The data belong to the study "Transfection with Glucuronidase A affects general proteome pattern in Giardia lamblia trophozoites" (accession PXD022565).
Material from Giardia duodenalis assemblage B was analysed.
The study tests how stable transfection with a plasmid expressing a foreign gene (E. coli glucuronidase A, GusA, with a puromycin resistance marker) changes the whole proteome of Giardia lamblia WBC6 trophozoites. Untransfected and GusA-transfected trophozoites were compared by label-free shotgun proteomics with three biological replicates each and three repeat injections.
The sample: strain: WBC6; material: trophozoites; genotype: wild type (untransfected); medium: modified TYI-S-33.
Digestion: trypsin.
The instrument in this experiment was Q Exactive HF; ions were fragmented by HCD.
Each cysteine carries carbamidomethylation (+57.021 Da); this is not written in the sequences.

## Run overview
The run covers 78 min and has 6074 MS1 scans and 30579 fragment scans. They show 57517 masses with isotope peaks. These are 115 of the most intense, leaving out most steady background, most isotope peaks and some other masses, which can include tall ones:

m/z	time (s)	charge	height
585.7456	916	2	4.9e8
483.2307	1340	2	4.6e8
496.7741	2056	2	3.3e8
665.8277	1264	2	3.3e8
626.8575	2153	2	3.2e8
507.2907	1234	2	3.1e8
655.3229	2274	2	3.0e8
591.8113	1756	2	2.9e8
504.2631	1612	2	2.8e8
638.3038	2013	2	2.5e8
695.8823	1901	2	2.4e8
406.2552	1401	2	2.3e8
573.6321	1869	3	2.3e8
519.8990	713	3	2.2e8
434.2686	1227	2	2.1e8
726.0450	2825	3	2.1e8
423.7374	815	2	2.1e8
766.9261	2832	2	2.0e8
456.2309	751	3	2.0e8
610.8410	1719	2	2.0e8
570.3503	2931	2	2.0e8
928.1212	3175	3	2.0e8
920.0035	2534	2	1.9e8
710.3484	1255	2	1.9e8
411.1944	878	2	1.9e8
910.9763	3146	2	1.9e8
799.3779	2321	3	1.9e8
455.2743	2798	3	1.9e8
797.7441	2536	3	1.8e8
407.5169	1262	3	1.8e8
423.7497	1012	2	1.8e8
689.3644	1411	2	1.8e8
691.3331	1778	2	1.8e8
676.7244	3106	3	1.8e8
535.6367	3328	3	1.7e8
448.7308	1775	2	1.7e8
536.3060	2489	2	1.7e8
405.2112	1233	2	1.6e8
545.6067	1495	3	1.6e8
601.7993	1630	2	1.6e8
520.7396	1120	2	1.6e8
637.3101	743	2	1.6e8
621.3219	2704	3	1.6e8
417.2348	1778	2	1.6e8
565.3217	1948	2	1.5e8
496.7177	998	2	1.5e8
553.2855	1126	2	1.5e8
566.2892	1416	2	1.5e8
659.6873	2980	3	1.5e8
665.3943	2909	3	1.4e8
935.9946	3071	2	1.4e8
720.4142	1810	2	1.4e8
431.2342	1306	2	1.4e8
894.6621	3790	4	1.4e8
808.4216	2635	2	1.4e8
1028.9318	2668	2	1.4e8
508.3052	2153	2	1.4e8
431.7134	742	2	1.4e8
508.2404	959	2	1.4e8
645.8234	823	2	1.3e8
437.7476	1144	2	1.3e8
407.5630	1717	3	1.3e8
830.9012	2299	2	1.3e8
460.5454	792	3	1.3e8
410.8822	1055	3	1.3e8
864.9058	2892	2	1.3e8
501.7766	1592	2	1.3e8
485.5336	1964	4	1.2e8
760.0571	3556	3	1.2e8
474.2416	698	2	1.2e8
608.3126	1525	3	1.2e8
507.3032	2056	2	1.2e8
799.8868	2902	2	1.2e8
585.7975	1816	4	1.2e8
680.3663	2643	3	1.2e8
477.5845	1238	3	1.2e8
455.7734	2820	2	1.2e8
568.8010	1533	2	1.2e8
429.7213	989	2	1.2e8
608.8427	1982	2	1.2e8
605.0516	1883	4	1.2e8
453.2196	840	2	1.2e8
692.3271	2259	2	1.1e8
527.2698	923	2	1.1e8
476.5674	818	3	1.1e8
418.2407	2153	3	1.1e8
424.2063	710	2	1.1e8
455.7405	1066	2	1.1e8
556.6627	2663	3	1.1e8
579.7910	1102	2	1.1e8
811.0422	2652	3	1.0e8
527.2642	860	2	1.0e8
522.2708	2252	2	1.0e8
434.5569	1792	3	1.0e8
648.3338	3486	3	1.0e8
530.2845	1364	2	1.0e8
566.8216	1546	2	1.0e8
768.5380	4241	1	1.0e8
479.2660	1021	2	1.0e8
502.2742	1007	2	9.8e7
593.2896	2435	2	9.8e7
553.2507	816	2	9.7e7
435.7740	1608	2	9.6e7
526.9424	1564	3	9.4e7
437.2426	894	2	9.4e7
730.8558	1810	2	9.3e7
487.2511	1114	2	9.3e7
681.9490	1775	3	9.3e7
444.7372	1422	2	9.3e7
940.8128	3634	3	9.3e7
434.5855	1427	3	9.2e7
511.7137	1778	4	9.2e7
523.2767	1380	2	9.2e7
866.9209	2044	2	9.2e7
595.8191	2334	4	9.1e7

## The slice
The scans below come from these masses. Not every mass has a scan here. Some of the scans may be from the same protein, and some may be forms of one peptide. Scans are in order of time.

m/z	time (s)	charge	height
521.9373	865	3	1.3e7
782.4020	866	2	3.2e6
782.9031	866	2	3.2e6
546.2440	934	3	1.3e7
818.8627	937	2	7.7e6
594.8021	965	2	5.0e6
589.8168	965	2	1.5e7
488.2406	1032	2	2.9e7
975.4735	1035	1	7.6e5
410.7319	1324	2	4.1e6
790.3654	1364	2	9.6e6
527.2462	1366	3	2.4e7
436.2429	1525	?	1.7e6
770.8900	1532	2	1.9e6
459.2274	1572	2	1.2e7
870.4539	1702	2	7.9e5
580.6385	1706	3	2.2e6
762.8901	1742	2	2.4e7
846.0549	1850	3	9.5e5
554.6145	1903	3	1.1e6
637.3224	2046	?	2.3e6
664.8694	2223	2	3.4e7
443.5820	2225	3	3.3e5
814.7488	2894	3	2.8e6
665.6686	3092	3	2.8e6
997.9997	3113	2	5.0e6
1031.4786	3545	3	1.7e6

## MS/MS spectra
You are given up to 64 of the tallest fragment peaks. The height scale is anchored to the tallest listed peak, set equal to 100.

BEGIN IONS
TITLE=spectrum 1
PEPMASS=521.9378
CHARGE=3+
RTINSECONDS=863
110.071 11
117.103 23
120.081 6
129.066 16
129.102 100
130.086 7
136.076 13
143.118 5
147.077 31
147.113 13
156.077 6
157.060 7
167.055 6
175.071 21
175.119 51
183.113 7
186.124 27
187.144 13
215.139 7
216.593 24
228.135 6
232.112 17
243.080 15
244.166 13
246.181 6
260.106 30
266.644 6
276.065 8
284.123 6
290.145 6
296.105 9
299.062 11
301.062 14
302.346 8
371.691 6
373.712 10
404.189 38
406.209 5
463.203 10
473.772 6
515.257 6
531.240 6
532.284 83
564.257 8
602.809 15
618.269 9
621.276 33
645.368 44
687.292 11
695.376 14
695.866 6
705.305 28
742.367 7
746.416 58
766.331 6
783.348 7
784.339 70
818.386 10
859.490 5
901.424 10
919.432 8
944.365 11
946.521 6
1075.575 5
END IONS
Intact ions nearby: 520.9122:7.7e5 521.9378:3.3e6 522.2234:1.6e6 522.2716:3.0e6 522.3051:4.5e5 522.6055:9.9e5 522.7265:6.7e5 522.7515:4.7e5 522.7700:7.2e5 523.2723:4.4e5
Top hit: SSGKEESITIKNDR
ID confidence: 99%
From: Bip/Heat shock protein 70 / Zinc finger/ C3HC4 type (QR46_0237, A0A132P0C8)
Ions assigned:
147.077,a2
157.060,b2-H2O
175.071,b2
175.119,y1
186.124,internal-GK
187.144,internal-IT-CO
215.139,internal-IT
266.644,y4^2
290.145,y2
373.712,y6^2
404.189,y3
473.772,y8^2
515.257,y4-NH3
532.284,y4
602.809,y10^2
618.269,b6
645.368,y5
687.292,b7-H2O
695.376,y12^2
705.305,b7
746.416,y6
818.386,b8
859.490,y7
901.424,b9-H2O
919.432,b9
946.521,y8
1075.575,y9

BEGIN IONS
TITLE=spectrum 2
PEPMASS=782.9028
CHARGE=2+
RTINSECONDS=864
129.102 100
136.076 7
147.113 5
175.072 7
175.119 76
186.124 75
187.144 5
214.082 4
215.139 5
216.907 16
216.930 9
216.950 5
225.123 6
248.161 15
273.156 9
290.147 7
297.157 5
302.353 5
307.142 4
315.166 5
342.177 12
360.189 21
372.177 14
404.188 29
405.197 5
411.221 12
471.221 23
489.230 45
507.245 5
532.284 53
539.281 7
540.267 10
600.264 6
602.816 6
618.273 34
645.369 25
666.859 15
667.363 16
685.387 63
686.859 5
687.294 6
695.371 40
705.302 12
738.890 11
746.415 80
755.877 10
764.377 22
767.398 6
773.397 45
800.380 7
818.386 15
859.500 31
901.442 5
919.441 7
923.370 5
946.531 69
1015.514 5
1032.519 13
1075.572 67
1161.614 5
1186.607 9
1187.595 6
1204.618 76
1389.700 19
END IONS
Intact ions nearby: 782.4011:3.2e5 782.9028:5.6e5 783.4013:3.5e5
Top hit: SSGKEESITIKNDR as its M+1 isotope
ID confidence: 99%
From: Bip/Heat shock protein 70 / Zinc finger/ C3HC4 type (QR46_0237, A0A132P0C8)
Ions assigned:
175.072,b2
175.119,y1
186.124,internal-GK
187.144,internal-IT-CO
214.082,b3-H2O
215.139,internal-IT
273.156,internal-SGK
290.147,y2
297.157,internal-GKE-H2O
315.166,internal-GKE
342.177,b4-H2O
360.189,b4
404.188,y3
471.221,b5-H2O
489.230,b5
532.284,y4
600.264,b6-H2O
602.816,y10^2
618.273,b6
645.369,y5
666.859,y11^2
667.363,y11^2 M+1
686.859,y12-NH3^2
687.294,b7-H2O
695.371,y12^2
705.302,b7
738.890,y13^2
746.415,y6
773.397,precursor-H2O^2
800.380,b8-H2O
818.386,b8
859.500,y7
919.441,b9
946.531,y8
1032.519,b10
1075.572,y9
1186.607,y10-H2O
1187.595,y10-NH3
1204.618,y10

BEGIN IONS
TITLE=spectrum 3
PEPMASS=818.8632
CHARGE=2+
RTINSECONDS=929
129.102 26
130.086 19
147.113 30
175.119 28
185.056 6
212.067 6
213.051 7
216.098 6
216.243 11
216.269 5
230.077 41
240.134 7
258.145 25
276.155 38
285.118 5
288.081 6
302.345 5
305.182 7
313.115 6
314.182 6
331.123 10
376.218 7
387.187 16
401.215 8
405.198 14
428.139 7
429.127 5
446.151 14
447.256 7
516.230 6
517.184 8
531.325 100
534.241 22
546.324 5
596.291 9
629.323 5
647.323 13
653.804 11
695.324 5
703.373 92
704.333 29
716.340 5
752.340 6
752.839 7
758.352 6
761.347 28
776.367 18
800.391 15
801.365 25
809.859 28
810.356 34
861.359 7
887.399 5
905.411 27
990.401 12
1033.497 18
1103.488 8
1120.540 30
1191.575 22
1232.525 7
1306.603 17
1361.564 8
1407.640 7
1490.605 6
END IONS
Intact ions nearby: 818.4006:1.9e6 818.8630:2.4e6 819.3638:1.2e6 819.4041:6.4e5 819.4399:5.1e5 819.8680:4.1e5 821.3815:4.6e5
Top hit: DNTDASKEEIEEEK
ID confidence: 99%
From: Bip/Heat shock protein 70 / Zinc finger/ C3HC4 type (QR46_0237, A0A132P0C8)
Ions assigned:
129.102,y1-H2O
130.086,y1-NH3
147.113,y1
212.067,b2-H2O
213.051,b2-NH3
216.098,internal-NT
230.077,b2
258.145,y2-H2O
276.155,y2
313.115,b3-H2O
331.123,b3
387.187,y3-H2O
405.198,y3
428.139,b4-H2O
429.127,b4-NH3
446.151,b4
516.230,y4-H2O
517.184,b5
534.241,y4
596.291,y10^2
629.323,y5-H2O
647.323,y5
653.804,y11^2
695.324,y12-H2O^2
704.333,y12^2
752.340,y13-H2O^2
752.839,y13-NH3^2
758.352,y6-H2O
761.347,y13^2
776.367,y6
809.859,precursor-H2O^2
810.356,precursor-NH3^2
861.359,b8
887.399,y7-H2O
905.411,y7
990.401,b9
1033.497,y8
1103.488,b10
1120.540,y9
1191.575,y10
1232.525,b11
1306.603,y11
1361.564,b12
1407.640,y12
1490.605,b13

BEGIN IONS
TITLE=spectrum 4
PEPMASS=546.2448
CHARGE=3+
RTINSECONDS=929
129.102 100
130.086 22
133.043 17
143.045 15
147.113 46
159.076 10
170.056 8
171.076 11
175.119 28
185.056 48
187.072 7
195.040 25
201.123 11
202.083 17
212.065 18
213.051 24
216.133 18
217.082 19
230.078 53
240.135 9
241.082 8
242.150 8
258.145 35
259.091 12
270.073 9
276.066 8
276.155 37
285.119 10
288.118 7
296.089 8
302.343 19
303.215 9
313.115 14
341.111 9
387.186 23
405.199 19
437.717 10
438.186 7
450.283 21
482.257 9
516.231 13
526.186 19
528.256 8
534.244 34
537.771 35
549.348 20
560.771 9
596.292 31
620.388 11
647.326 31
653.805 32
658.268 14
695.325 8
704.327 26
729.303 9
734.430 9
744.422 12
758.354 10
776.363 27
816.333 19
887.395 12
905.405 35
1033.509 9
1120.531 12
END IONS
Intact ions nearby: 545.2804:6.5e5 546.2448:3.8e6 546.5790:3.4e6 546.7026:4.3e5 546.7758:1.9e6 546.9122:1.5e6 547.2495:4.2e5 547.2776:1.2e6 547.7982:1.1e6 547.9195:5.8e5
The same neutral mass as scan 3, in a different charge state and at about the same time. The peaks in common include that scan's y5, y6, y7, y8, y9, y10^2, y11^2 and y12^2.
Top hit: DNTDASKEEIEEEK
ID confidence: 99%
From: Bip/Heat shock protein 70 / Zinc finger/ C3HC4 type (QR46_0237, A0A132P0C8)
Ions assigned:
129.102,y1-H2O
130.086,y1-NH3
147.113,y1
159.076,internal-AS
202.083,a2
212.065,b2-H2O
213.051,b2-NH3
216.133,internal-SK
217.082,internal-TD
230.078,b2
241.082,internal-EE-H2O
258.145,y2-H2O
259.091,internal-EE
276.155,y2
288.118,internal-TDA
313.115,b3-H2O
387.186,y3-H2O
405.199,y3
516.231,y4-H2O
534.244,y4
560.771,y9^2
596.292,y10^2
647.326,y5
653.805,y11^2
695.325,y12-H2O^2
704.327,y12^2
758.354,y6-H2O
776.363,y6
887.395,y7-H2O
905.405,y7
1033.509,y8
1120.531,y9
Probable co-eluting peptide: EGGDNAVFKR/2 at m/z 546.77, with y1 175.119, b2 187.072, y2 303.215, y3 450.283, y4 549.348, y5 620.388, y6 734.430

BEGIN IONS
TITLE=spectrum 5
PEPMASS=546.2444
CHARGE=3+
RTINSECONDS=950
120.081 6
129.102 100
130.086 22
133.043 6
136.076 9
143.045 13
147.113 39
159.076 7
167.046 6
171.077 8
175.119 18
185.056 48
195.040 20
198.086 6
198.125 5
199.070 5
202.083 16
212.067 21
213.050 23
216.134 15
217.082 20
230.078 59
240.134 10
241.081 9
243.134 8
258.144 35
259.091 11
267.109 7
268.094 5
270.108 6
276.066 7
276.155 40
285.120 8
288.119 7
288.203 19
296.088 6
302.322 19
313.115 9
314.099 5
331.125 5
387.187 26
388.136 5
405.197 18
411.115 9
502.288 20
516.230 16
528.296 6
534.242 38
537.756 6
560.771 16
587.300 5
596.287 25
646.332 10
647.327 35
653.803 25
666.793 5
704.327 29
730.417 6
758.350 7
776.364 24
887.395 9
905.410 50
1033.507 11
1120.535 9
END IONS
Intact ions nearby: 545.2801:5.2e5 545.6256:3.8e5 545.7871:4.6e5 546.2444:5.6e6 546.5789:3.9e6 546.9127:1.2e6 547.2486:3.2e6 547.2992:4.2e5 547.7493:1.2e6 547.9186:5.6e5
The same neutral mass as scan 3, in a different charge state and at about the same time. The peaks in common include scan 3's y5, y6, y7, y8, y9, y10^2, y11^2 and y12^2.
Top hit: DNTDASKEEIEEEK
ID confidence: 99%
From: Bip/Heat shock protein 70 / Zinc finger/ C3HC4 type (QR46_0237, A0A132P0C8)
Ions assigned:
129.102,y1-H2O
130.086,y1-NH3
147.113,y1
159.076,internal-AS
198.125,internal-SK-H2O
199.070,internal-TD-H2O
202.083,a2
212.067,b2-H2O
213.050,b2-NH3
216.134,internal-SK
217.082,internal-TD
230.078,b2
241.081,internal-EE-H2O
243.134,internal-EI
258.144,y2-H2O
259.091,internal-EE
270.108,internal-TDA-H2O
276.155,y2
288.119,internal-TDA
313.115,b3-H2O
314.099,b3-NH3
331.125,b3
387.187,y3-H2O
388.136,internal-EEE
405.197,y3
516.230,y4-H2O
534.242,y4
560.771,y9^2
596.287,y10^2
647.327,y5
653.803,y11^2
704.327,y12^2
758.350,y6-H2O
776.364,y6
887.395,y7-H2O
905.410,y7
1033.507,y8
1120.535,y9

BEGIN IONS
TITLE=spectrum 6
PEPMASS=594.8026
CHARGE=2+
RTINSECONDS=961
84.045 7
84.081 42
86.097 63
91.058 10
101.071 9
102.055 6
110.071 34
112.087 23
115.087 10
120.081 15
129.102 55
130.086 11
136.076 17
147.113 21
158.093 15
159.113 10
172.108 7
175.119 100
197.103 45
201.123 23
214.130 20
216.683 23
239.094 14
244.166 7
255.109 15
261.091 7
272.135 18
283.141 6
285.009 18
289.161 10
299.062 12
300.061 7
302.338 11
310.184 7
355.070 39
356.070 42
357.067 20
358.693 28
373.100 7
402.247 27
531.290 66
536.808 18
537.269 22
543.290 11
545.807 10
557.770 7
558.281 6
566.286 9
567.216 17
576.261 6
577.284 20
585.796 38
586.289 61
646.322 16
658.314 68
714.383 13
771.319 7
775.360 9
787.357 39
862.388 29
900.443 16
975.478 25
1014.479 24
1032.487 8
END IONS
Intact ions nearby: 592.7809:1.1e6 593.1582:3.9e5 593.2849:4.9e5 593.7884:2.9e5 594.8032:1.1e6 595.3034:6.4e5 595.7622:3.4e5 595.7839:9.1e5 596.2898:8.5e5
Top hit: GRLSEDEINR
ID confidence: 99%
From: Bip/Heat shock protein 70 / Zinc finger/ C3HC4 type (QR46_0237, A0A132P0C8)
Ions assigned:
84.045,imm E-H2O
86.097,imm L/I
102.055,imm E
112.087,imm R-NH3
158.093,y1-NH3
175.119,y1
197.103,b2-NH3
201.123,internal-LS
214.130,b2
272.135,y2-NH3
289.161,y2
310.184,b3-NH3
402.247,y3
531.290,y4
543.290,b5
557.770,y9-NH3^2
566.286,y9^2
585.796,precursor-H2O^2
586.289,precursor-NH3^2
646.322,y5
658.314,b6
775.360,y6
787.357,b7
862.388,y7
900.443,b8
975.478,y8
1014.479,b9

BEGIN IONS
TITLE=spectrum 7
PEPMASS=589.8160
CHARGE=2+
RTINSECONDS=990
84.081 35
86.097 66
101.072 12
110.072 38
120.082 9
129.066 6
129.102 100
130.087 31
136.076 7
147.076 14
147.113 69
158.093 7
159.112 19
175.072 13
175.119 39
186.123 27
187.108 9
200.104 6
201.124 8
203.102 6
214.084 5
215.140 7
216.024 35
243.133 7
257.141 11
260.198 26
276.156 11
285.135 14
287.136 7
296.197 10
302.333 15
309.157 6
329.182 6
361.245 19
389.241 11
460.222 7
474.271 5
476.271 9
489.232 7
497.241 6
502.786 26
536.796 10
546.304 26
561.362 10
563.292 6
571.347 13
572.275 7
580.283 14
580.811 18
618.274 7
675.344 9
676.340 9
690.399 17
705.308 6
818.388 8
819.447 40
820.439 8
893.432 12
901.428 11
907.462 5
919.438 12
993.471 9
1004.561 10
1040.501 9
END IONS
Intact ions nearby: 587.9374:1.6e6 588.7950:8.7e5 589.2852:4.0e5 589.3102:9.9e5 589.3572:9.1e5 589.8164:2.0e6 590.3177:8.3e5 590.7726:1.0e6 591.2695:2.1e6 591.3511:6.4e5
Against scan 1, the neutral mass is about 385.17 Da lighter. Recurring here: scan 1's b2, b6, b7, b8 and b9. Moved by the same mass, divided by the ion's charge: that scan's y4 to 147.113 (y1 here), y5 to 260.198 (y2 here), y6 to 361.245 (y3 here), y9 to 690.399 (y6 here), y12^2 to 502.786 (y9^2 here).
Top hit: SSGKEESITIK
ID confidence: 99%
From: Bip/Heat shock protein 70 / Zinc finger/ C3HC4 type (QR46_0237, A0A132P0C8)
Ions assigned:
84.081,imm K-NH3
86.097,imm L/I
129.102,y1-H2O
130.087,y1-NH3
147.076,a2
147.113,y1
175.072,b2
186.123,internal-GK
201.124,internal-SI
214.084,b3-H2O
215.140,internal-IT
260.198,y2
361.245,y3
460.222,b9^2
474.271,y8^2
489.232,b5
502.786,y9^2
546.304,y10^2
561.362,y5
580.811,precursor-H2O^2
618.274,b6
690.399,y6
705.308,b7
818.388,b8
819.447,y7
901.428,b9-H2O
919.438,b9
1004.561,y9

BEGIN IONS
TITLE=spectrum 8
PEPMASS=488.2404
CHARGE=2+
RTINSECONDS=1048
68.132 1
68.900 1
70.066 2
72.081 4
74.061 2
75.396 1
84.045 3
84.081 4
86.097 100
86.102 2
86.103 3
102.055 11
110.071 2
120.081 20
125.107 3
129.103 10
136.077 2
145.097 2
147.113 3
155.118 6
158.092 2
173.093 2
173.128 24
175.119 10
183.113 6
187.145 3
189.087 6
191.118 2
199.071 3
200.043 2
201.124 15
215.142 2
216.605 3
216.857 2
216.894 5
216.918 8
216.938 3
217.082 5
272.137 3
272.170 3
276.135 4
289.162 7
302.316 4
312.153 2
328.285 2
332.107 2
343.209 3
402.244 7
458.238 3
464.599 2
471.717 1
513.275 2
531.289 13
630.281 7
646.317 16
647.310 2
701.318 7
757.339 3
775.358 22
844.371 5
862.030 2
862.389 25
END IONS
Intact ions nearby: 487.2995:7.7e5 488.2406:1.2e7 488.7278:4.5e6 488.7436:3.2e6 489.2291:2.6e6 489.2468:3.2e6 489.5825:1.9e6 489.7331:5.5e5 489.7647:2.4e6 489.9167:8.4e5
Against scan 6, this peptide measures about 213.12 Da lighter. Recurring here: that scan's y1, y2, y3, y4, y5, y6 and y7.
Top hit: LSEDEINR
ID confidence: 99%
From: Bip/Heat shock protein 70 / Zinc finger/ C3HC4 type (QR46_0237, A0A132P0C8)
Ions assigned:
84.045,imm E-H2O
86.097,imm L/I
102.055,imm E
158.092,y1-NH3
173.128,a2
175.119,y1
183.113,b2-H2O
189.087,internal-SE-CO
199.071,internal-SE-H2O
201.124,b2
217.082,internal-SE
272.137,y2-NH3
289.162,y2
312.153,b3-H2O
332.107,internal-SED
402.244,y3
513.275,y4-H2O
531.289,y4
646.317,y5
775.358,y6
862.389,y7

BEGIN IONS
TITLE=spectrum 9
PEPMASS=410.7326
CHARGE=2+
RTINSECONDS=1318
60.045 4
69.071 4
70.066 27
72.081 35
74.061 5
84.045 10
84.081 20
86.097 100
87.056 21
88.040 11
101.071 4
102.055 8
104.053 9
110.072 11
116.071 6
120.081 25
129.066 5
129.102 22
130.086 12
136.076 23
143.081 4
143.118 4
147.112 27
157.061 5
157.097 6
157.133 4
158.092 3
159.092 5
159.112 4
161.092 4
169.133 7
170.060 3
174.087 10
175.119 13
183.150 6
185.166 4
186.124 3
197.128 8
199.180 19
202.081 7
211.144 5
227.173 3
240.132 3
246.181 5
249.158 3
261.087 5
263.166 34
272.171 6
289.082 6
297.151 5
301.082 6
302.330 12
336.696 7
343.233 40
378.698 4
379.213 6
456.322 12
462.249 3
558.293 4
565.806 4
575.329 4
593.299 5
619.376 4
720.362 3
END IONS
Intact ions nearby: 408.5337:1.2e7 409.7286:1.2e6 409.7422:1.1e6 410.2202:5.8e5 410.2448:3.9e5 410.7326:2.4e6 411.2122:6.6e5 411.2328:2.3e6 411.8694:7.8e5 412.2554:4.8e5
Top hit: NSYIPVK
ID confidence: 99%
From: Bip/Heat shock protein 70 / Zinc finger/ C3HC4 type (QR46_0237, A0A132P0C8)
Ions assigned:
60.045,imm S
70.066,imm P
72.081,imm V
84.081,imm K-NH3
86.097,imm L/I
87.056,a1
129.102,y1-H2O
130.086,y1-NH3
136.076,imm Y
147.112,y1
169.133,internal-PV-CO
174.087,a2
183.150,internal-IP-CO
197.128,internal-PV
202.081,b2
211.144,internal-IP
246.181,y2
343.233,y3
456.322,y4
619.376,y5

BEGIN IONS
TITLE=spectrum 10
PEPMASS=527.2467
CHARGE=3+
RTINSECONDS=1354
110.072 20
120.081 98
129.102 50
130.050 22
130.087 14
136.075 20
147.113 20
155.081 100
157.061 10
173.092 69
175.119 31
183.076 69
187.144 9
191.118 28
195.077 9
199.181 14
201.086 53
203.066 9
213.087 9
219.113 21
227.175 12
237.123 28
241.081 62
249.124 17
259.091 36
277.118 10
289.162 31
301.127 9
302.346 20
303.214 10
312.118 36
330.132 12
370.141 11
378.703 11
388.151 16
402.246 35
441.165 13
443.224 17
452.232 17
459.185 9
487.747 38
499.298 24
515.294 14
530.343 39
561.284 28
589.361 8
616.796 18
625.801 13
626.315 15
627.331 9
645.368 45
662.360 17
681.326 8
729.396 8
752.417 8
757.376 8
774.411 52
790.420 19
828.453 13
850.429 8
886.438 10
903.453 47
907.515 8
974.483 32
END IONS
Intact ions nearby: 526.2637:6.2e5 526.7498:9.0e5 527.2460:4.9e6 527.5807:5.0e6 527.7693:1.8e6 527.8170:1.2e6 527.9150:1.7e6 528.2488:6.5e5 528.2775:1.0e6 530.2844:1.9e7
Top hit: EAEEFAEEDKINR
ID confidence: 99%
From: Bip/Heat shock protein 70 / Zinc finger/ C3HC4 type (QR46_0237, A0A132P0C8)
Ions assigned:
120.081,imm F
173.092,a2
175.119,y1
183.076,b2-H2O
191.118,internal-FA-CO
201.086,b2
219.113,internal-FA
241.081,internal-EE-H2O
249.124,internal-EF-CO
259.091,internal-EE
277.118,internal-EF
289.162,y2
312.118,b3-H2O
330.132,b3
378.703,y6-H2O^2
402.246,y3
441.165,b4-H2O
443.224,y7-H2O^2
452.232,y7^2
487.747,y8^2
530.343,y4
561.284,y9^2
616.796,y10-H2O^2
625.801,y10^2
645.368,y5
681.326,y11-H2O^2
757.376,y6-NH3
774.411,y6
886.438,y7-NH3
903.453,y7
974.483,y8

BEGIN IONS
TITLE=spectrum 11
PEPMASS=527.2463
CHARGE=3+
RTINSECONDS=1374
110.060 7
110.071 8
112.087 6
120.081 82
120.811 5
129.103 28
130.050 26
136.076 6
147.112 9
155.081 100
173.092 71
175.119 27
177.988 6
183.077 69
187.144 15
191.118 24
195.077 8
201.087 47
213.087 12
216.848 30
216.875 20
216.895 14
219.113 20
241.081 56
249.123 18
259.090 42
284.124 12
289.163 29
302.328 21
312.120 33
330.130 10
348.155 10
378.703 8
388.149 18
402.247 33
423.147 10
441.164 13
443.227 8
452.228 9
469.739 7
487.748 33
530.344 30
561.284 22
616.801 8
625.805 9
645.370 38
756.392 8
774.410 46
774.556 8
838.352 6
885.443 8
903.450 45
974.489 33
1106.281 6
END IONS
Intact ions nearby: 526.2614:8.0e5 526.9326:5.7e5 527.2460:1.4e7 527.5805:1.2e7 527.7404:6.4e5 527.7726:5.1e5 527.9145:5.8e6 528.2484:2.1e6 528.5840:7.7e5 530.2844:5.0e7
The same precursor as scan 10 and at about the same time. The peaks in common include that scan's y5, y6, y7, y7^2, y8, y8^2, y9^2 and y10^2.
Top hit: EAEEFAEEDKINR
ID confidence: 99%
From: Bip/Heat shock protein 70 / Zinc finger/ C3HC4 type (QR46_0237, A0A132P0C8)
Ions assigned:
112.087,imm R-NH3
120.081,imm F
173.092,a2
175.119,y1
183.077,b2-H2O
191.118,internal-FA-CO
201.087,b2
219.113,internal-FA
289.163,y2
312.120,b3-H2O
330.130,b3
348.155,internal-EFA
378.703,y6-H2O^2
402.247,y3
441.164,b4-H2O
443.227,y7-H2O^2
452.228,y7^2
487.748,y8^2
530.344,y4
561.284,y9^2
616.801,y10-H2O^2
625.805,y10^2
645.370,y5
756.392,y6-H2O
774.410,y6
885.443,y7-H2O
903.450,y7
974.489,y8

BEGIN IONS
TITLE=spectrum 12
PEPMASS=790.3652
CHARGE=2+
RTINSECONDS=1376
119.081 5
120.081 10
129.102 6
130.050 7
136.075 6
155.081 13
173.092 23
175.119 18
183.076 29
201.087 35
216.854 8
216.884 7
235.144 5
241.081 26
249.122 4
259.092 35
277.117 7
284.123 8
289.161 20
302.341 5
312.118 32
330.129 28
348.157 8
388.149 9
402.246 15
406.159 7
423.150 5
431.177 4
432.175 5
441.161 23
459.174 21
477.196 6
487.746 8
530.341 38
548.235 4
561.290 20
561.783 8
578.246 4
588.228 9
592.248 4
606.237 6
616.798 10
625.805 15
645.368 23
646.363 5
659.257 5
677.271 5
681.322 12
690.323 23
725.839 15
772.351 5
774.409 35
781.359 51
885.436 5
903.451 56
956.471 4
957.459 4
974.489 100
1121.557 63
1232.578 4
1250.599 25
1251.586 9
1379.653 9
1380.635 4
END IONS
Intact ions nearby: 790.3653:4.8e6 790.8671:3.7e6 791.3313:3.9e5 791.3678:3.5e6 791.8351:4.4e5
Same neutral mass as scan 11, at another charge and at about the same time. Shared peaks include that scan's y3, y4, y5, y6, y7, y8, y8^2 and y10^2.
Top hit: EAEEFAEEDKINR
ID confidence: 99%
From: Bip/Heat shock protein 70 / Zinc finger/ C3HC4 type (QR46_0237, A0A132P0C8)
Ions assigned:
120.081,imm F
173.092,a2
175.119,y1
183.076,b2-H2O
201.087,b2
241.081,internal-EE-H2O
249.122,internal-EF-CO
259.092,internal-EE
277.117,internal-EF
289.161,y2
312.118,b3-H2O
330.129,b3
348.157,internal-EFA
388.149,internal-EEF-H2O
402.246,y3
406.159,internal-EEF
431.177,a4
441.161,b4-H2O
459.174,b4
477.196,internal-AEEF
487.746,y8^2
530.341,y4
578.246,a5
588.228,b5-H2O
606.237,b5
616.798,y10-H2O^2
625.805,y10^2
645.368,y5
677.271,b6
681.322,y11-H2O^2
690.323,y11^2
725.839,y12^2
774.409,y6
781.359,precursor-H2O^2
885.436,y7-H2O
903.451,y7
956.471,y8-H2O
957.459,y8-NH3
974.489,y8
1121.557,y9
1232.578,y10-H2O
1250.599,y10
1379.653,y11

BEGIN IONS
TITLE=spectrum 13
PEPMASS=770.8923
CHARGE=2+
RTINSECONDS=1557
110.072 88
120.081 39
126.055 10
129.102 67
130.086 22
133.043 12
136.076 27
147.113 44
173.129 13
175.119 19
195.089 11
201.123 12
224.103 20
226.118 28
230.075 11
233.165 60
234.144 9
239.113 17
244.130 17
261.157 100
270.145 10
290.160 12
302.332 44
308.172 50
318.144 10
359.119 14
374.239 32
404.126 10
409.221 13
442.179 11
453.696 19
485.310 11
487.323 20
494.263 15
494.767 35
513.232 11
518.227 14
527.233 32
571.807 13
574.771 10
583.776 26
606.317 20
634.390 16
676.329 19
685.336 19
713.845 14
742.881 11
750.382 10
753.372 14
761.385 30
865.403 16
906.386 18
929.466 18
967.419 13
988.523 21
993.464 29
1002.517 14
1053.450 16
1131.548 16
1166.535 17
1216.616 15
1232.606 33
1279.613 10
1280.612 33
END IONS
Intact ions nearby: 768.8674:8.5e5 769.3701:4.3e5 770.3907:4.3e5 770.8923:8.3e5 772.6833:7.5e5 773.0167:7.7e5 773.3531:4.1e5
Top hit: LGHTECAHFLLNK as its M+1 isotope
ID confidence: 90%
Ions assigned:
110.072,imm H
120.081,imm F
129.102,y1-H2O
130.086,y1-NH3
133.043,imm C(cam)
147.113,y1
195.089,internal-GH
239.113,internal-HT
244.130,y2-NH3
261.157,y2
290.160,b3-H2O
308.172,b3
374.239,y3
409.221,b4
453.696,b8^2
487.323,y4
518.227,b9-H2O^2
527.233,b9^2
574.771,b10-H2O^2
583.776,b10^2
634.390,y5
676.329,y11-H2O^2
685.336,y11^2
713.845,y12^2
761.385,precursor-H2O^2
906.386,b8
1002.517,y8
1053.450,b9
1131.548,y9
1166.535,b10
1232.606,y10
1279.613,b11
Probable co-eluting peptide: IFSTVQDQQTM[Oxidation]VK/2 at m/z 770.89, with y4 494.263, y6 750.382, y7 865.403, y8 993.464, y11 1280.612

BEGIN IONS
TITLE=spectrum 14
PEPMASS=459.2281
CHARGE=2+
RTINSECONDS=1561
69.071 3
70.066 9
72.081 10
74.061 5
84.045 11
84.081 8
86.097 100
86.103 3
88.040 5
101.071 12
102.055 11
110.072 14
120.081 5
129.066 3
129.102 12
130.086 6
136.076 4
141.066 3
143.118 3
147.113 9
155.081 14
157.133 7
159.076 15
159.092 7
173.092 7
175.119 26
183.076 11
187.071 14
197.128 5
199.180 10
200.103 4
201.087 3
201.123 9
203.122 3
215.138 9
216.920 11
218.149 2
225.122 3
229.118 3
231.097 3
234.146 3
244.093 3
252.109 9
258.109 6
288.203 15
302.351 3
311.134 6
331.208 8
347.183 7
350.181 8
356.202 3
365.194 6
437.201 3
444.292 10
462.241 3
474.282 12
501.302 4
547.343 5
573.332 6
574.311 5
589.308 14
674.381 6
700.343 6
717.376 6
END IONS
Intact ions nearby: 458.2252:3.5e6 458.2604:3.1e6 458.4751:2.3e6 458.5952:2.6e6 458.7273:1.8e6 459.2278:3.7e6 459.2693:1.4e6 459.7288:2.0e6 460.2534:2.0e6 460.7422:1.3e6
Top hit: EAQDWLR
ID confidence: 99%
From: Bip/Heat shock protein 70 / Zinc finger/ C3HC4 type (QR46_0237, A0A132P0C8)
Ions assigned:
84.045,imm E-H2O
86.097,imm L/I
88.040,imm D
101.071,imm Q
102.055,a1
159.092,imm W
173.092,a2
175.119,y1
183.076,b2-H2O
200.103,internal-AQ
201.087,b2
244.093,internal-QD
288.203,y2
311.134,b3-H2O
350.181,y5-H2O^2
474.282,y3
589.308,y4
700.343,y5-NH3

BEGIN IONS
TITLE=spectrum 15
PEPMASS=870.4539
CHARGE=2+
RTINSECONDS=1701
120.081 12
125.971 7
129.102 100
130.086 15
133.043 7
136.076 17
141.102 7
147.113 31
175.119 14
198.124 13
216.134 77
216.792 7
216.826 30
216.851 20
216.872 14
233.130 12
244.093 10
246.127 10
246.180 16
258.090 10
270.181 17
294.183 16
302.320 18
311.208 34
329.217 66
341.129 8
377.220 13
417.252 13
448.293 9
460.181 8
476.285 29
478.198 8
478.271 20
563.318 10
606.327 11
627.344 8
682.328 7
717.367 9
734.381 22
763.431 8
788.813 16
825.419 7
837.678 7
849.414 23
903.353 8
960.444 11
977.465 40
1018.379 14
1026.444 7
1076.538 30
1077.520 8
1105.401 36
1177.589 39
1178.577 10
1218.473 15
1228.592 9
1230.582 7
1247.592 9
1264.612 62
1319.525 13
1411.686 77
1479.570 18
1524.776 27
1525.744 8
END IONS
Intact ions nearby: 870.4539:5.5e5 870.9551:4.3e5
Top hit: SKIFSTVQDQQTMVK
ID confidence: 99%
From: Bip/Heat shock protein 70 / Zinc finger/ C3HC4 type (QR46_0237, A0A132P0C8)
Ions assigned:
120.081,imm F
129.102,y1-H2O
130.086,y1-NH3
147.113,y1
198.124,b2-H2O
216.134,b2
244.093,internal-QD
246.180,y2
311.208,b3-H2O
329.217,b3
377.220,y3
448.293,a4
476.285,b4
478.271,y4
563.318,b5
606.327,y5
717.367,y6-NH3
734.381,y6
763.431,b7
849.414,y7
960.444,y8-NH3
977.465,y8
1076.538,y9
1177.589,y10
1247.592,y11-NH3
1264.612,y11
1411.686,y12
1524.776,y13

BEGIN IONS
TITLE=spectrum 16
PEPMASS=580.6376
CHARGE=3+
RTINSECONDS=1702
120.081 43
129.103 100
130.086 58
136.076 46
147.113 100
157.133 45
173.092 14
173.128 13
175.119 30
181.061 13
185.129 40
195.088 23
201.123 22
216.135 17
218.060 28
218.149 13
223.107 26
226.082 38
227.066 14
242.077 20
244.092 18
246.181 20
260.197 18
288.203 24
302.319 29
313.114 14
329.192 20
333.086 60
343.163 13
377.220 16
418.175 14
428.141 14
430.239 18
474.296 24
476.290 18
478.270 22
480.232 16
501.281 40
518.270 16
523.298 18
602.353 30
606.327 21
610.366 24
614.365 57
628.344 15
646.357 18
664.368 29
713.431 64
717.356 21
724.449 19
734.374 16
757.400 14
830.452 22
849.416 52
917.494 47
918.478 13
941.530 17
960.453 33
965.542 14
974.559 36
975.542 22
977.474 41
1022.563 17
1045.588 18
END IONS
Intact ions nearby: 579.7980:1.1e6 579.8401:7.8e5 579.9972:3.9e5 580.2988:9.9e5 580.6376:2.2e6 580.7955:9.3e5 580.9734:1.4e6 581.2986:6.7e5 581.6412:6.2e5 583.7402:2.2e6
The same neutral mass as scan 15, at another charge and at about the same time. The peaks in common include that scan's b4, y1, y2, y3, y4, y5, y7 and y8.
Top hit: SKIFSTVQDQQTMVK
ID confidence: 99%
From: Bip/Heat shock protein 70 / Zinc finger/ C3HC4 type (QR46_0237, A0A132P0C8)
Ions assigned:
120.081,imm F
129.103,y1-H2O
130.086,y1-NH3
147.113,y1
216.135,b2
246.181,y2
343.163,internal-VQD
377.220,y3
476.290,b4
478.270,y4
480.232,y8-H2O^2
606.327,y5
646.357,b6-H2O
664.368,b6
717.356,y6-NH3
849.416,y7
960.453,y8-NH3
977.474,y8

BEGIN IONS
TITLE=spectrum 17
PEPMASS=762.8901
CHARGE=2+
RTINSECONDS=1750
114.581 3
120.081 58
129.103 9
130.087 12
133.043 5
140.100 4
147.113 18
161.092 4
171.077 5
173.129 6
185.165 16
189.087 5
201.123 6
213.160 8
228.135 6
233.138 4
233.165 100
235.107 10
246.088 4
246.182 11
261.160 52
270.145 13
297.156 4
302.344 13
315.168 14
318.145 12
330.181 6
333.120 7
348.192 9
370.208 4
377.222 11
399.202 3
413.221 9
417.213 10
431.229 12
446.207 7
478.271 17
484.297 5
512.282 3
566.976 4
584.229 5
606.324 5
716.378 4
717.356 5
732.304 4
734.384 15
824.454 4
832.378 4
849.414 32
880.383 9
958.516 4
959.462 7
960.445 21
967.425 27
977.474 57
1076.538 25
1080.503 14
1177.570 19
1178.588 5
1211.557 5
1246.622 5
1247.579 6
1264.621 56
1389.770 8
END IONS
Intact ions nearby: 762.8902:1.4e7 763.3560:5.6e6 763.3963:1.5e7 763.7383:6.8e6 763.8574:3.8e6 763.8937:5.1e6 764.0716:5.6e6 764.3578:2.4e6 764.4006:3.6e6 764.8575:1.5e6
Against scan 16, the neutral mass is about 215.13 Da lighter. Shared peaks include that scan's y1, y2, y3, y4, y5, y7 and y8. Moved by the same mass: scan 16's b4 to 261.160 (b2 here).
Top hit: IFSTVQDQQTMVK
ID confidence: 99%
From: Bip/Heat shock protein 70 / Zinc finger/ C3HC4 type (QR46_0237, A0A132P0C8)
Ions assigned:
120.081,imm F
129.103,y1-H2O
130.087,y1-NH3
147.113,y1
161.092,internal-ST-CO
171.077,internal-ST-H2O
189.087,internal-ST
228.135,internal-VQ
233.165,a2
235.107,internal-FS
246.182,y2
261.160,b2
330.181,b3-H2O
348.192,b3
377.222,y3
431.229,b4-H2O
478.271,y4
606.324,y5
716.378,y6-H2O
717.356,y6-NH3
734.384,y6
849.414,y7
959.462,y8-H2O
960.445,y8-NH3
977.474,y8
1076.538,y9
1246.622,y11-H2O
1264.621,y11
Probable co-eluting peptide: ISNMISSTDDDISK/2 at m/z 763.36, with b2 201.123, b3 315.168, b4 446.207, y9 967.425, y10 1080.503

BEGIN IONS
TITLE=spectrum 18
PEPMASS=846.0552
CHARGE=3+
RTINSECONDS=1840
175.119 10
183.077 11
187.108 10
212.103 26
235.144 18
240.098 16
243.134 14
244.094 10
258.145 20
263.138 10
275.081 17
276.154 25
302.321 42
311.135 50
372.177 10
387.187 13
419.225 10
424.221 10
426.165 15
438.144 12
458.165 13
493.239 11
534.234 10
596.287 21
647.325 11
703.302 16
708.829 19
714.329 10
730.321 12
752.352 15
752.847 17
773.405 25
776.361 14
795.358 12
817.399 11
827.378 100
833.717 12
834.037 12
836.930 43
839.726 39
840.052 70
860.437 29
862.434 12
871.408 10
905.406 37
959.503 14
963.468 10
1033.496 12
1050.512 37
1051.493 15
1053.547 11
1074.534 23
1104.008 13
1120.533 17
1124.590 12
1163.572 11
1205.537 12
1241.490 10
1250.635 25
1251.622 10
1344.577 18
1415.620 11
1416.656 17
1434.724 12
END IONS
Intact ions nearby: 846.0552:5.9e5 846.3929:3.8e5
Top hit: EAQDWLRDNTDASKEEIEEEK as its M+1 isotope
ID confidence: 90%
From: Bip/Heat shock protein 70 / Zinc finger/ C3HC4 type (QR46_0237, A0A132P0C8)
Ions assigned:
183.077,b2-H2O
258.145,y2-H2O
276.154,y2
311.135,b3-H2O
372.177,internal-EEI
387.187,y3-H2O
426.165,b4-H2O
534.234,y4
596.287,y10^2
647.325,y5
752.352,y13-H2O^2
752.847,y13-NH3^2
776.361,y6
839.726,precursor-H2O^3
840.052,precursor-NH3^3
871.408,b15-H2O^2
905.406,y7
1033.496,y8
1104.008,y18^2
1120.533,y9
1344.577,b11
1415.620,b12

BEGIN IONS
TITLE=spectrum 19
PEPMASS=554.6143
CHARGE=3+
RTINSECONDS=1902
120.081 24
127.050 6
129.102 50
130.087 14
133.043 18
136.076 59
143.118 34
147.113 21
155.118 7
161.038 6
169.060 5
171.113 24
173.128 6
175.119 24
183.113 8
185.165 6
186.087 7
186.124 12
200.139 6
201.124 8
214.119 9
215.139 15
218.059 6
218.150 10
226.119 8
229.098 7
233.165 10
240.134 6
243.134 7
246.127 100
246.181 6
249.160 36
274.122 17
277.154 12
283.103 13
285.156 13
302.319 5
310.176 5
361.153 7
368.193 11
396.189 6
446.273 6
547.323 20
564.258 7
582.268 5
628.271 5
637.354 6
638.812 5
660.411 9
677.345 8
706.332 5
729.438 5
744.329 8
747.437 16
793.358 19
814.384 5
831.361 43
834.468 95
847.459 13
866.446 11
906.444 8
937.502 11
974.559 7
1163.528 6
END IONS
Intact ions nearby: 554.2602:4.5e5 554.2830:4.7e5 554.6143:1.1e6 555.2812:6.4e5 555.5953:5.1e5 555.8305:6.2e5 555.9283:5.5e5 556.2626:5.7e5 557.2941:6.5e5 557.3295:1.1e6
Top hit: EGNIVDKISSDDLEK
ID confidence: 90%
From: Bip/Heat shock protein 70 / Zinc finger/ C3HC4 type (QR46_0237, A0A132P0C8)
Ions assigned:
129.102,y1-H2O
130.087,y1-NH3
147.113,y1
169.060,b2-H2O
283.103,b3-H2O
396.189,b4-H2O
706.332,y6
793.358,y7
906.444,y8

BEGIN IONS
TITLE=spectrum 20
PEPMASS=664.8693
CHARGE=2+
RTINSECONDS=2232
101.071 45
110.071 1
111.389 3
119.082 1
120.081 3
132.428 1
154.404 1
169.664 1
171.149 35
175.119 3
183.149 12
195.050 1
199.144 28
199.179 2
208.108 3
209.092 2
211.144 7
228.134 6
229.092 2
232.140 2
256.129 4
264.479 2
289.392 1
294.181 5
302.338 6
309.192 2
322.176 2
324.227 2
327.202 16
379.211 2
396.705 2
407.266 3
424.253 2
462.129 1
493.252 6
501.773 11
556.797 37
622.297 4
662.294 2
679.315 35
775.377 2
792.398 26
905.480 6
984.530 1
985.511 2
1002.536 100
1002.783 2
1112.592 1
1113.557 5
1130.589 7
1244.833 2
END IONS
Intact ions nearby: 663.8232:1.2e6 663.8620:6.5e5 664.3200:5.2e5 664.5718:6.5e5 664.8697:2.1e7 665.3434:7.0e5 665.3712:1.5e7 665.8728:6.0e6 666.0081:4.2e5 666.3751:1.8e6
Top hit: VVQPILGENFGR
ID confidence: 99%
From: Bip/Heat shock protein 70 / Zinc finger/ C3HC4 type (QR46_0237, A0A132P0C8)
Ions assigned:
101.071,imm Q
120.081,imm F
171.149,a2
175.119,y1
183.149,internal-PI-CO
199.144,b2
211.144,internal-PI
228.134,internal-VQ
232.140,y2
309.192,b3-H2O
324.227,internal-PIL
327.202,b3
379.211,y3
396.705,y7^2
424.253,b4
493.252,y4
501.773,y9^2
556.797,y10-H2O^2
622.297,y5
662.294,y6-NH3
679.315,y6
775.377,y7-NH3
792.398,y7
905.480,y8
984.530,y9-H2O
985.511,y9-NH3
1002.536,y9
1112.592,y10-H2O
1113.557,y10-NH3
1130.589,y10

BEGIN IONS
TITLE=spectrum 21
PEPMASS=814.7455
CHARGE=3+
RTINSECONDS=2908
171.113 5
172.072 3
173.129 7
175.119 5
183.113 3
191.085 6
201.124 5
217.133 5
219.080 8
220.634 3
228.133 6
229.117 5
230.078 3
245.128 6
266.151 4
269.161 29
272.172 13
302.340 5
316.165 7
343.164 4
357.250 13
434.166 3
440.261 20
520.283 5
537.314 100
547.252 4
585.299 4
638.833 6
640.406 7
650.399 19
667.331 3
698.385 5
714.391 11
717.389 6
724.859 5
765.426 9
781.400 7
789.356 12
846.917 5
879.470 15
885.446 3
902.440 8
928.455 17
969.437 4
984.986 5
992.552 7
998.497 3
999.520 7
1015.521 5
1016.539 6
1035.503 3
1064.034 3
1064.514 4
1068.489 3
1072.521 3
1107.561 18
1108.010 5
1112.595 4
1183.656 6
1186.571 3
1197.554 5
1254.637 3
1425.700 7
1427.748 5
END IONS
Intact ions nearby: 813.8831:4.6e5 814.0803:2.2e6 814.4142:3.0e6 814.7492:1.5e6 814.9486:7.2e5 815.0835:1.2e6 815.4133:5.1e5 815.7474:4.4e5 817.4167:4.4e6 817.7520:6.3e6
Top hit: SMVKDNNLLGNFDLNDIPPAPR as its M+2 isotope
ID confidence: 99%
From: Bip/Heat shock protein 70 / Zinc finger/ C3HC4 type (QR46_0237, A0A132P0C8)
Ions assigned:
171.113,internal-LG
172.072,internal-GN
175.119,y1
191.085,a2
201.124,internal-DL-CO
219.080,b2
220.634,y4^2
228.133,internal-NL
229.117,internal-DL
230.078,internal-DN
266.151,internal-PPA
269.161,y5^2
272.172,y2
434.166,internal-GNFD
440.261,y4
520.283,y5-NH3
537.314,y5
650.399,y6
667.331,b12^2
765.426,y7
789.356,b7
879.470,y8
902.440,b8
992.552,y9
998.497,b9-NH3
1015.521,b9
1254.637,y11
1425.700,y13

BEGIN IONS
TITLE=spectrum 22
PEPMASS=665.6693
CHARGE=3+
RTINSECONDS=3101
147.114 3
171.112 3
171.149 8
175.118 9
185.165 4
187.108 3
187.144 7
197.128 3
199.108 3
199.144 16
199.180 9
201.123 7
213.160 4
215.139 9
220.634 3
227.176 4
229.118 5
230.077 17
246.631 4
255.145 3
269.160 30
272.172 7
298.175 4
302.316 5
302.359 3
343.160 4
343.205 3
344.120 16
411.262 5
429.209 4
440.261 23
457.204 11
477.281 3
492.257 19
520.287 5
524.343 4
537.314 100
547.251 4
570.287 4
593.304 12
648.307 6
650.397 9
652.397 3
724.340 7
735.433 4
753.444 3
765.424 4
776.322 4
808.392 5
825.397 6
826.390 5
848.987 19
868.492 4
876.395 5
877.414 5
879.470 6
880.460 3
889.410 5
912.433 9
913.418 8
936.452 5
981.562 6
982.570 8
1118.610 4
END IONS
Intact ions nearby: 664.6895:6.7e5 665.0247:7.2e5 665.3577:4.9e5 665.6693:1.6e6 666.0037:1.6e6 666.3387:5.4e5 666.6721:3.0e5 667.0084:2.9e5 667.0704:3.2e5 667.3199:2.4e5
Top hit: DNNLLGNFDLNDIPPAPR
ID confidence: 99%
From: Bip/Heat shock protein 70 / Zinc finger/ C3HC4 type (QR46_0237, A0A132P0C8)
Ions assigned:
171.112,internal-LG
175.118,y1
199.180,internal-LL-CO
201.123,internal-DL-CO
220.634,y4^2
227.176,internal-LL
229.118,internal-DL
230.077,b2
255.145,y2-NH3
269.160,y5^2
272.172,y2
343.160,internal-DLN
343.205,y3
344.120,b3
429.209,a4
440.261,y4
457.204,b4
520.287,y5-NH3
537.314,y5
570.287,b5
650.397,y6
765.424,y7
879.470,y8

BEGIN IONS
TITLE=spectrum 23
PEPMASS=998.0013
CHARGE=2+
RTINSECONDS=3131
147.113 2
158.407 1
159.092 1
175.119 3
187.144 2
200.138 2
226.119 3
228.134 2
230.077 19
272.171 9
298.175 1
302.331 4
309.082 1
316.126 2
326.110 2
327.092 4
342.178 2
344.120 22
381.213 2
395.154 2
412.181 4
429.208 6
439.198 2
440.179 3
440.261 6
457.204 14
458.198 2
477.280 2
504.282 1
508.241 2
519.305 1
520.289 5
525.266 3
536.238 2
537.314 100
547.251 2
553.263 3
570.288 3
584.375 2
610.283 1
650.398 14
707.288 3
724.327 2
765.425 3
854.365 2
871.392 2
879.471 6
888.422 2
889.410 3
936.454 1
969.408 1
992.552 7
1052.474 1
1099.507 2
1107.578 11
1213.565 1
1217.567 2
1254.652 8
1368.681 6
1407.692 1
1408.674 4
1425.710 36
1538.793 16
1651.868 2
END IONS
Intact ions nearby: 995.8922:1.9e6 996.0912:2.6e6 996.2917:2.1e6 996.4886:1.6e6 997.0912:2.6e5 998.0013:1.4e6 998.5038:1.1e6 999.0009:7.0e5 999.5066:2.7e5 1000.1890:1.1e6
Same neutral mass as scan 22, at another charge. The peaks in common include scan 22's b5, y1, y2, y4, y5, y6, y7 and y8.
Top hit: DNNLLGNFDLNDIPPAPR
ID confidence: 98%
From: Bip/Heat shock protein 70 / Zinc finger/ C3HC4 type (QR46_0237, A0A132P0C8)
Ions assigned:
175.119,y1
200.138,internal-NL-CO
228.134,internal-NL
230.077,b2
272.171,y2
316.126,a3
326.110,b3-H2O
327.092,b3-NH3
342.178,internal-NNL
344.120,b3
429.208,a4
439.198,b4-H2O
440.179,b4-NH3
440.261,y4
457.204,b4
520.289,y5-NH3
537.314,y5
553.263,b5-NH3
570.288,b5
610.283,b6-NH3
650.398,y6
724.327,b7-NH3
765.425,y7
871.392,b8-NH3
879.471,y8
888.422,b8
992.552,y9
1099.507,b10-NH3
1107.578,y10
1254.652,y11
1368.681,y12
1407.692,y13-H2O
1408.674,y13-NH3
1425.710,y13
1538.793,y14
1651.868,y15

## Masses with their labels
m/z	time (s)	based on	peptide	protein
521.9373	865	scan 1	SSGKEESITIKNDR	Bip/Heat shock protein 70 / Zinc finger/ C3HC4 type (A0A132P0C8)
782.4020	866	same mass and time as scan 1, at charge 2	SSGKEESITIKNDR	Bip/Heat shock protein 70 / Zinc finger/ C3HC4 type (A0A132P0C8)
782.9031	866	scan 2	SSGKEESITIKNDR as its M+1 isotope	Bip/Heat shock protein 70 / Zinc finger/ C3HC4 type (A0A132P0C8)
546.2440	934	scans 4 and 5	DNTDASKEEIEEEK	Bip/Heat shock protein 70 / Zinc finger/ C3HC4 type (A0A132P0C8)
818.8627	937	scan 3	DNTDASKEEIEEEK	Bip/Heat shock protein 70 / Zinc finger/ C3HC4 type (A0A132P0C8)
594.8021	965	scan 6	GRLSEDEINR	Bip/Heat shock protein 70 / Zinc finger/ C3HC4 type (A0A132P0C8)
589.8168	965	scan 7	SSGKEESITIK	Bip/Heat shock protein 70 / Zinc finger/ C3HC4 type (A0A132P0C8)
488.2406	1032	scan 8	LSEDEINR	Bip/Heat shock protein 70 / Zinc finger/ C3HC4 type (A0A132P0C8)
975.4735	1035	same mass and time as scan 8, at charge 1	LSEDEINR	Bip/Heat shock protein 70 / Zinc finger/ C3HC4 type (A0A132P0C8)
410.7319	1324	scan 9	NSYIPVK	Bip/Heat shock protein 70 / Zinc finger/ C3HC4 type (A0A132P0C8)
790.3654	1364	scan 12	EAEEFAEEDKINR	Bip/Heat shock protein 70 / Zinc finger/ C3HC4 type (A0A132P0C8)
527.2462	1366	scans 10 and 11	EAEEFAEEDKINR	Bip/Heat shock protein 70 / Zinc finger/ C3HC4 type (A0A132P0C8)
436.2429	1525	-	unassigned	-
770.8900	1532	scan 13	LGHTECAHFLLNK as its M+1 isotope	-
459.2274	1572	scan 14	EAQDWLR	Bip/Heat shock protein 70 / Zinc finger/ C3HC4 type (A0A132P0C8)
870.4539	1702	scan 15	SKIFSTVQDQQTMVK	Bip/Heat shock protein 70 / Zinc finger/ C3HC4 type (A0A132P0C8)
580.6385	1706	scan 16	SKIFSTVQDQQTMVK	Bip/Heat shock protein 70 / Zinc finger/ C3HC4 type (A0A132P0C8)
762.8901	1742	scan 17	IFSTVQDQQTMVK	Bip/Heat shock protein 70 / Zinc finger/ C3HC4 type (A0A132P0C8)
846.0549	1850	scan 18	EAQDWLRDNTDASKEEIEEEK as its M+1 isotope	Bip/Heat shock protein 70 / Zinc finger/ C3HC4 type (A0A132P0C8)
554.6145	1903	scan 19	EGNIVDKISSDDLEK	Bip/Heat shock protein 70 / Zinc finger/ C3HC4 type (A0A132P0C8)
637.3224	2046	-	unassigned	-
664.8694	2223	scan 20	VVQPILGENFGR	Bip/Heat shock protein 70 / Zinc finger/ C3HC4 type (A0A132P0C8)
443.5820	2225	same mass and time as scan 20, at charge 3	VVQPILGENFGR	Bip/Heat shock protein 70 / Zinc finger/ C3HC4 type (A0A132P0C8)
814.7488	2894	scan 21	SMVKDNNLLGNFDLNDIPPAPR as its M+2 isotope	Bip/Heat shock protein 70 / Zinc finger/ C3HC4 type (A0A132P0C8)
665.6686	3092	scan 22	DNNLLGNFDLNDIPPAPR	Bip/Heat shock protein 70 / Zinc finger/ C3HC4 type (A0A132P0C8)
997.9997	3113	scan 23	DNNLLGNFDLNDIPPAPR	Bip/Heat shock protein 70 / Zinc finger/ C3HC4 type (A0A132P0C8)
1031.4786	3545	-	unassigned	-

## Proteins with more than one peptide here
- Scans 1, 2, 3, 4, 5, 6, 7, 8, 9, 10, 11, 12, 14, 15, 16, 17, 18, 19, 20, 21, 22 and 23: 15 peptides of Bip/Heat shock protein 70 / Zinc finger/ C3HC4 type (QR46_0237, A0A132P0C8). These scans cover residues 460-466, 468-482, 491-512, 537-560, 564-576, 601-615, 622-642 and 648-659 of its 678 residues.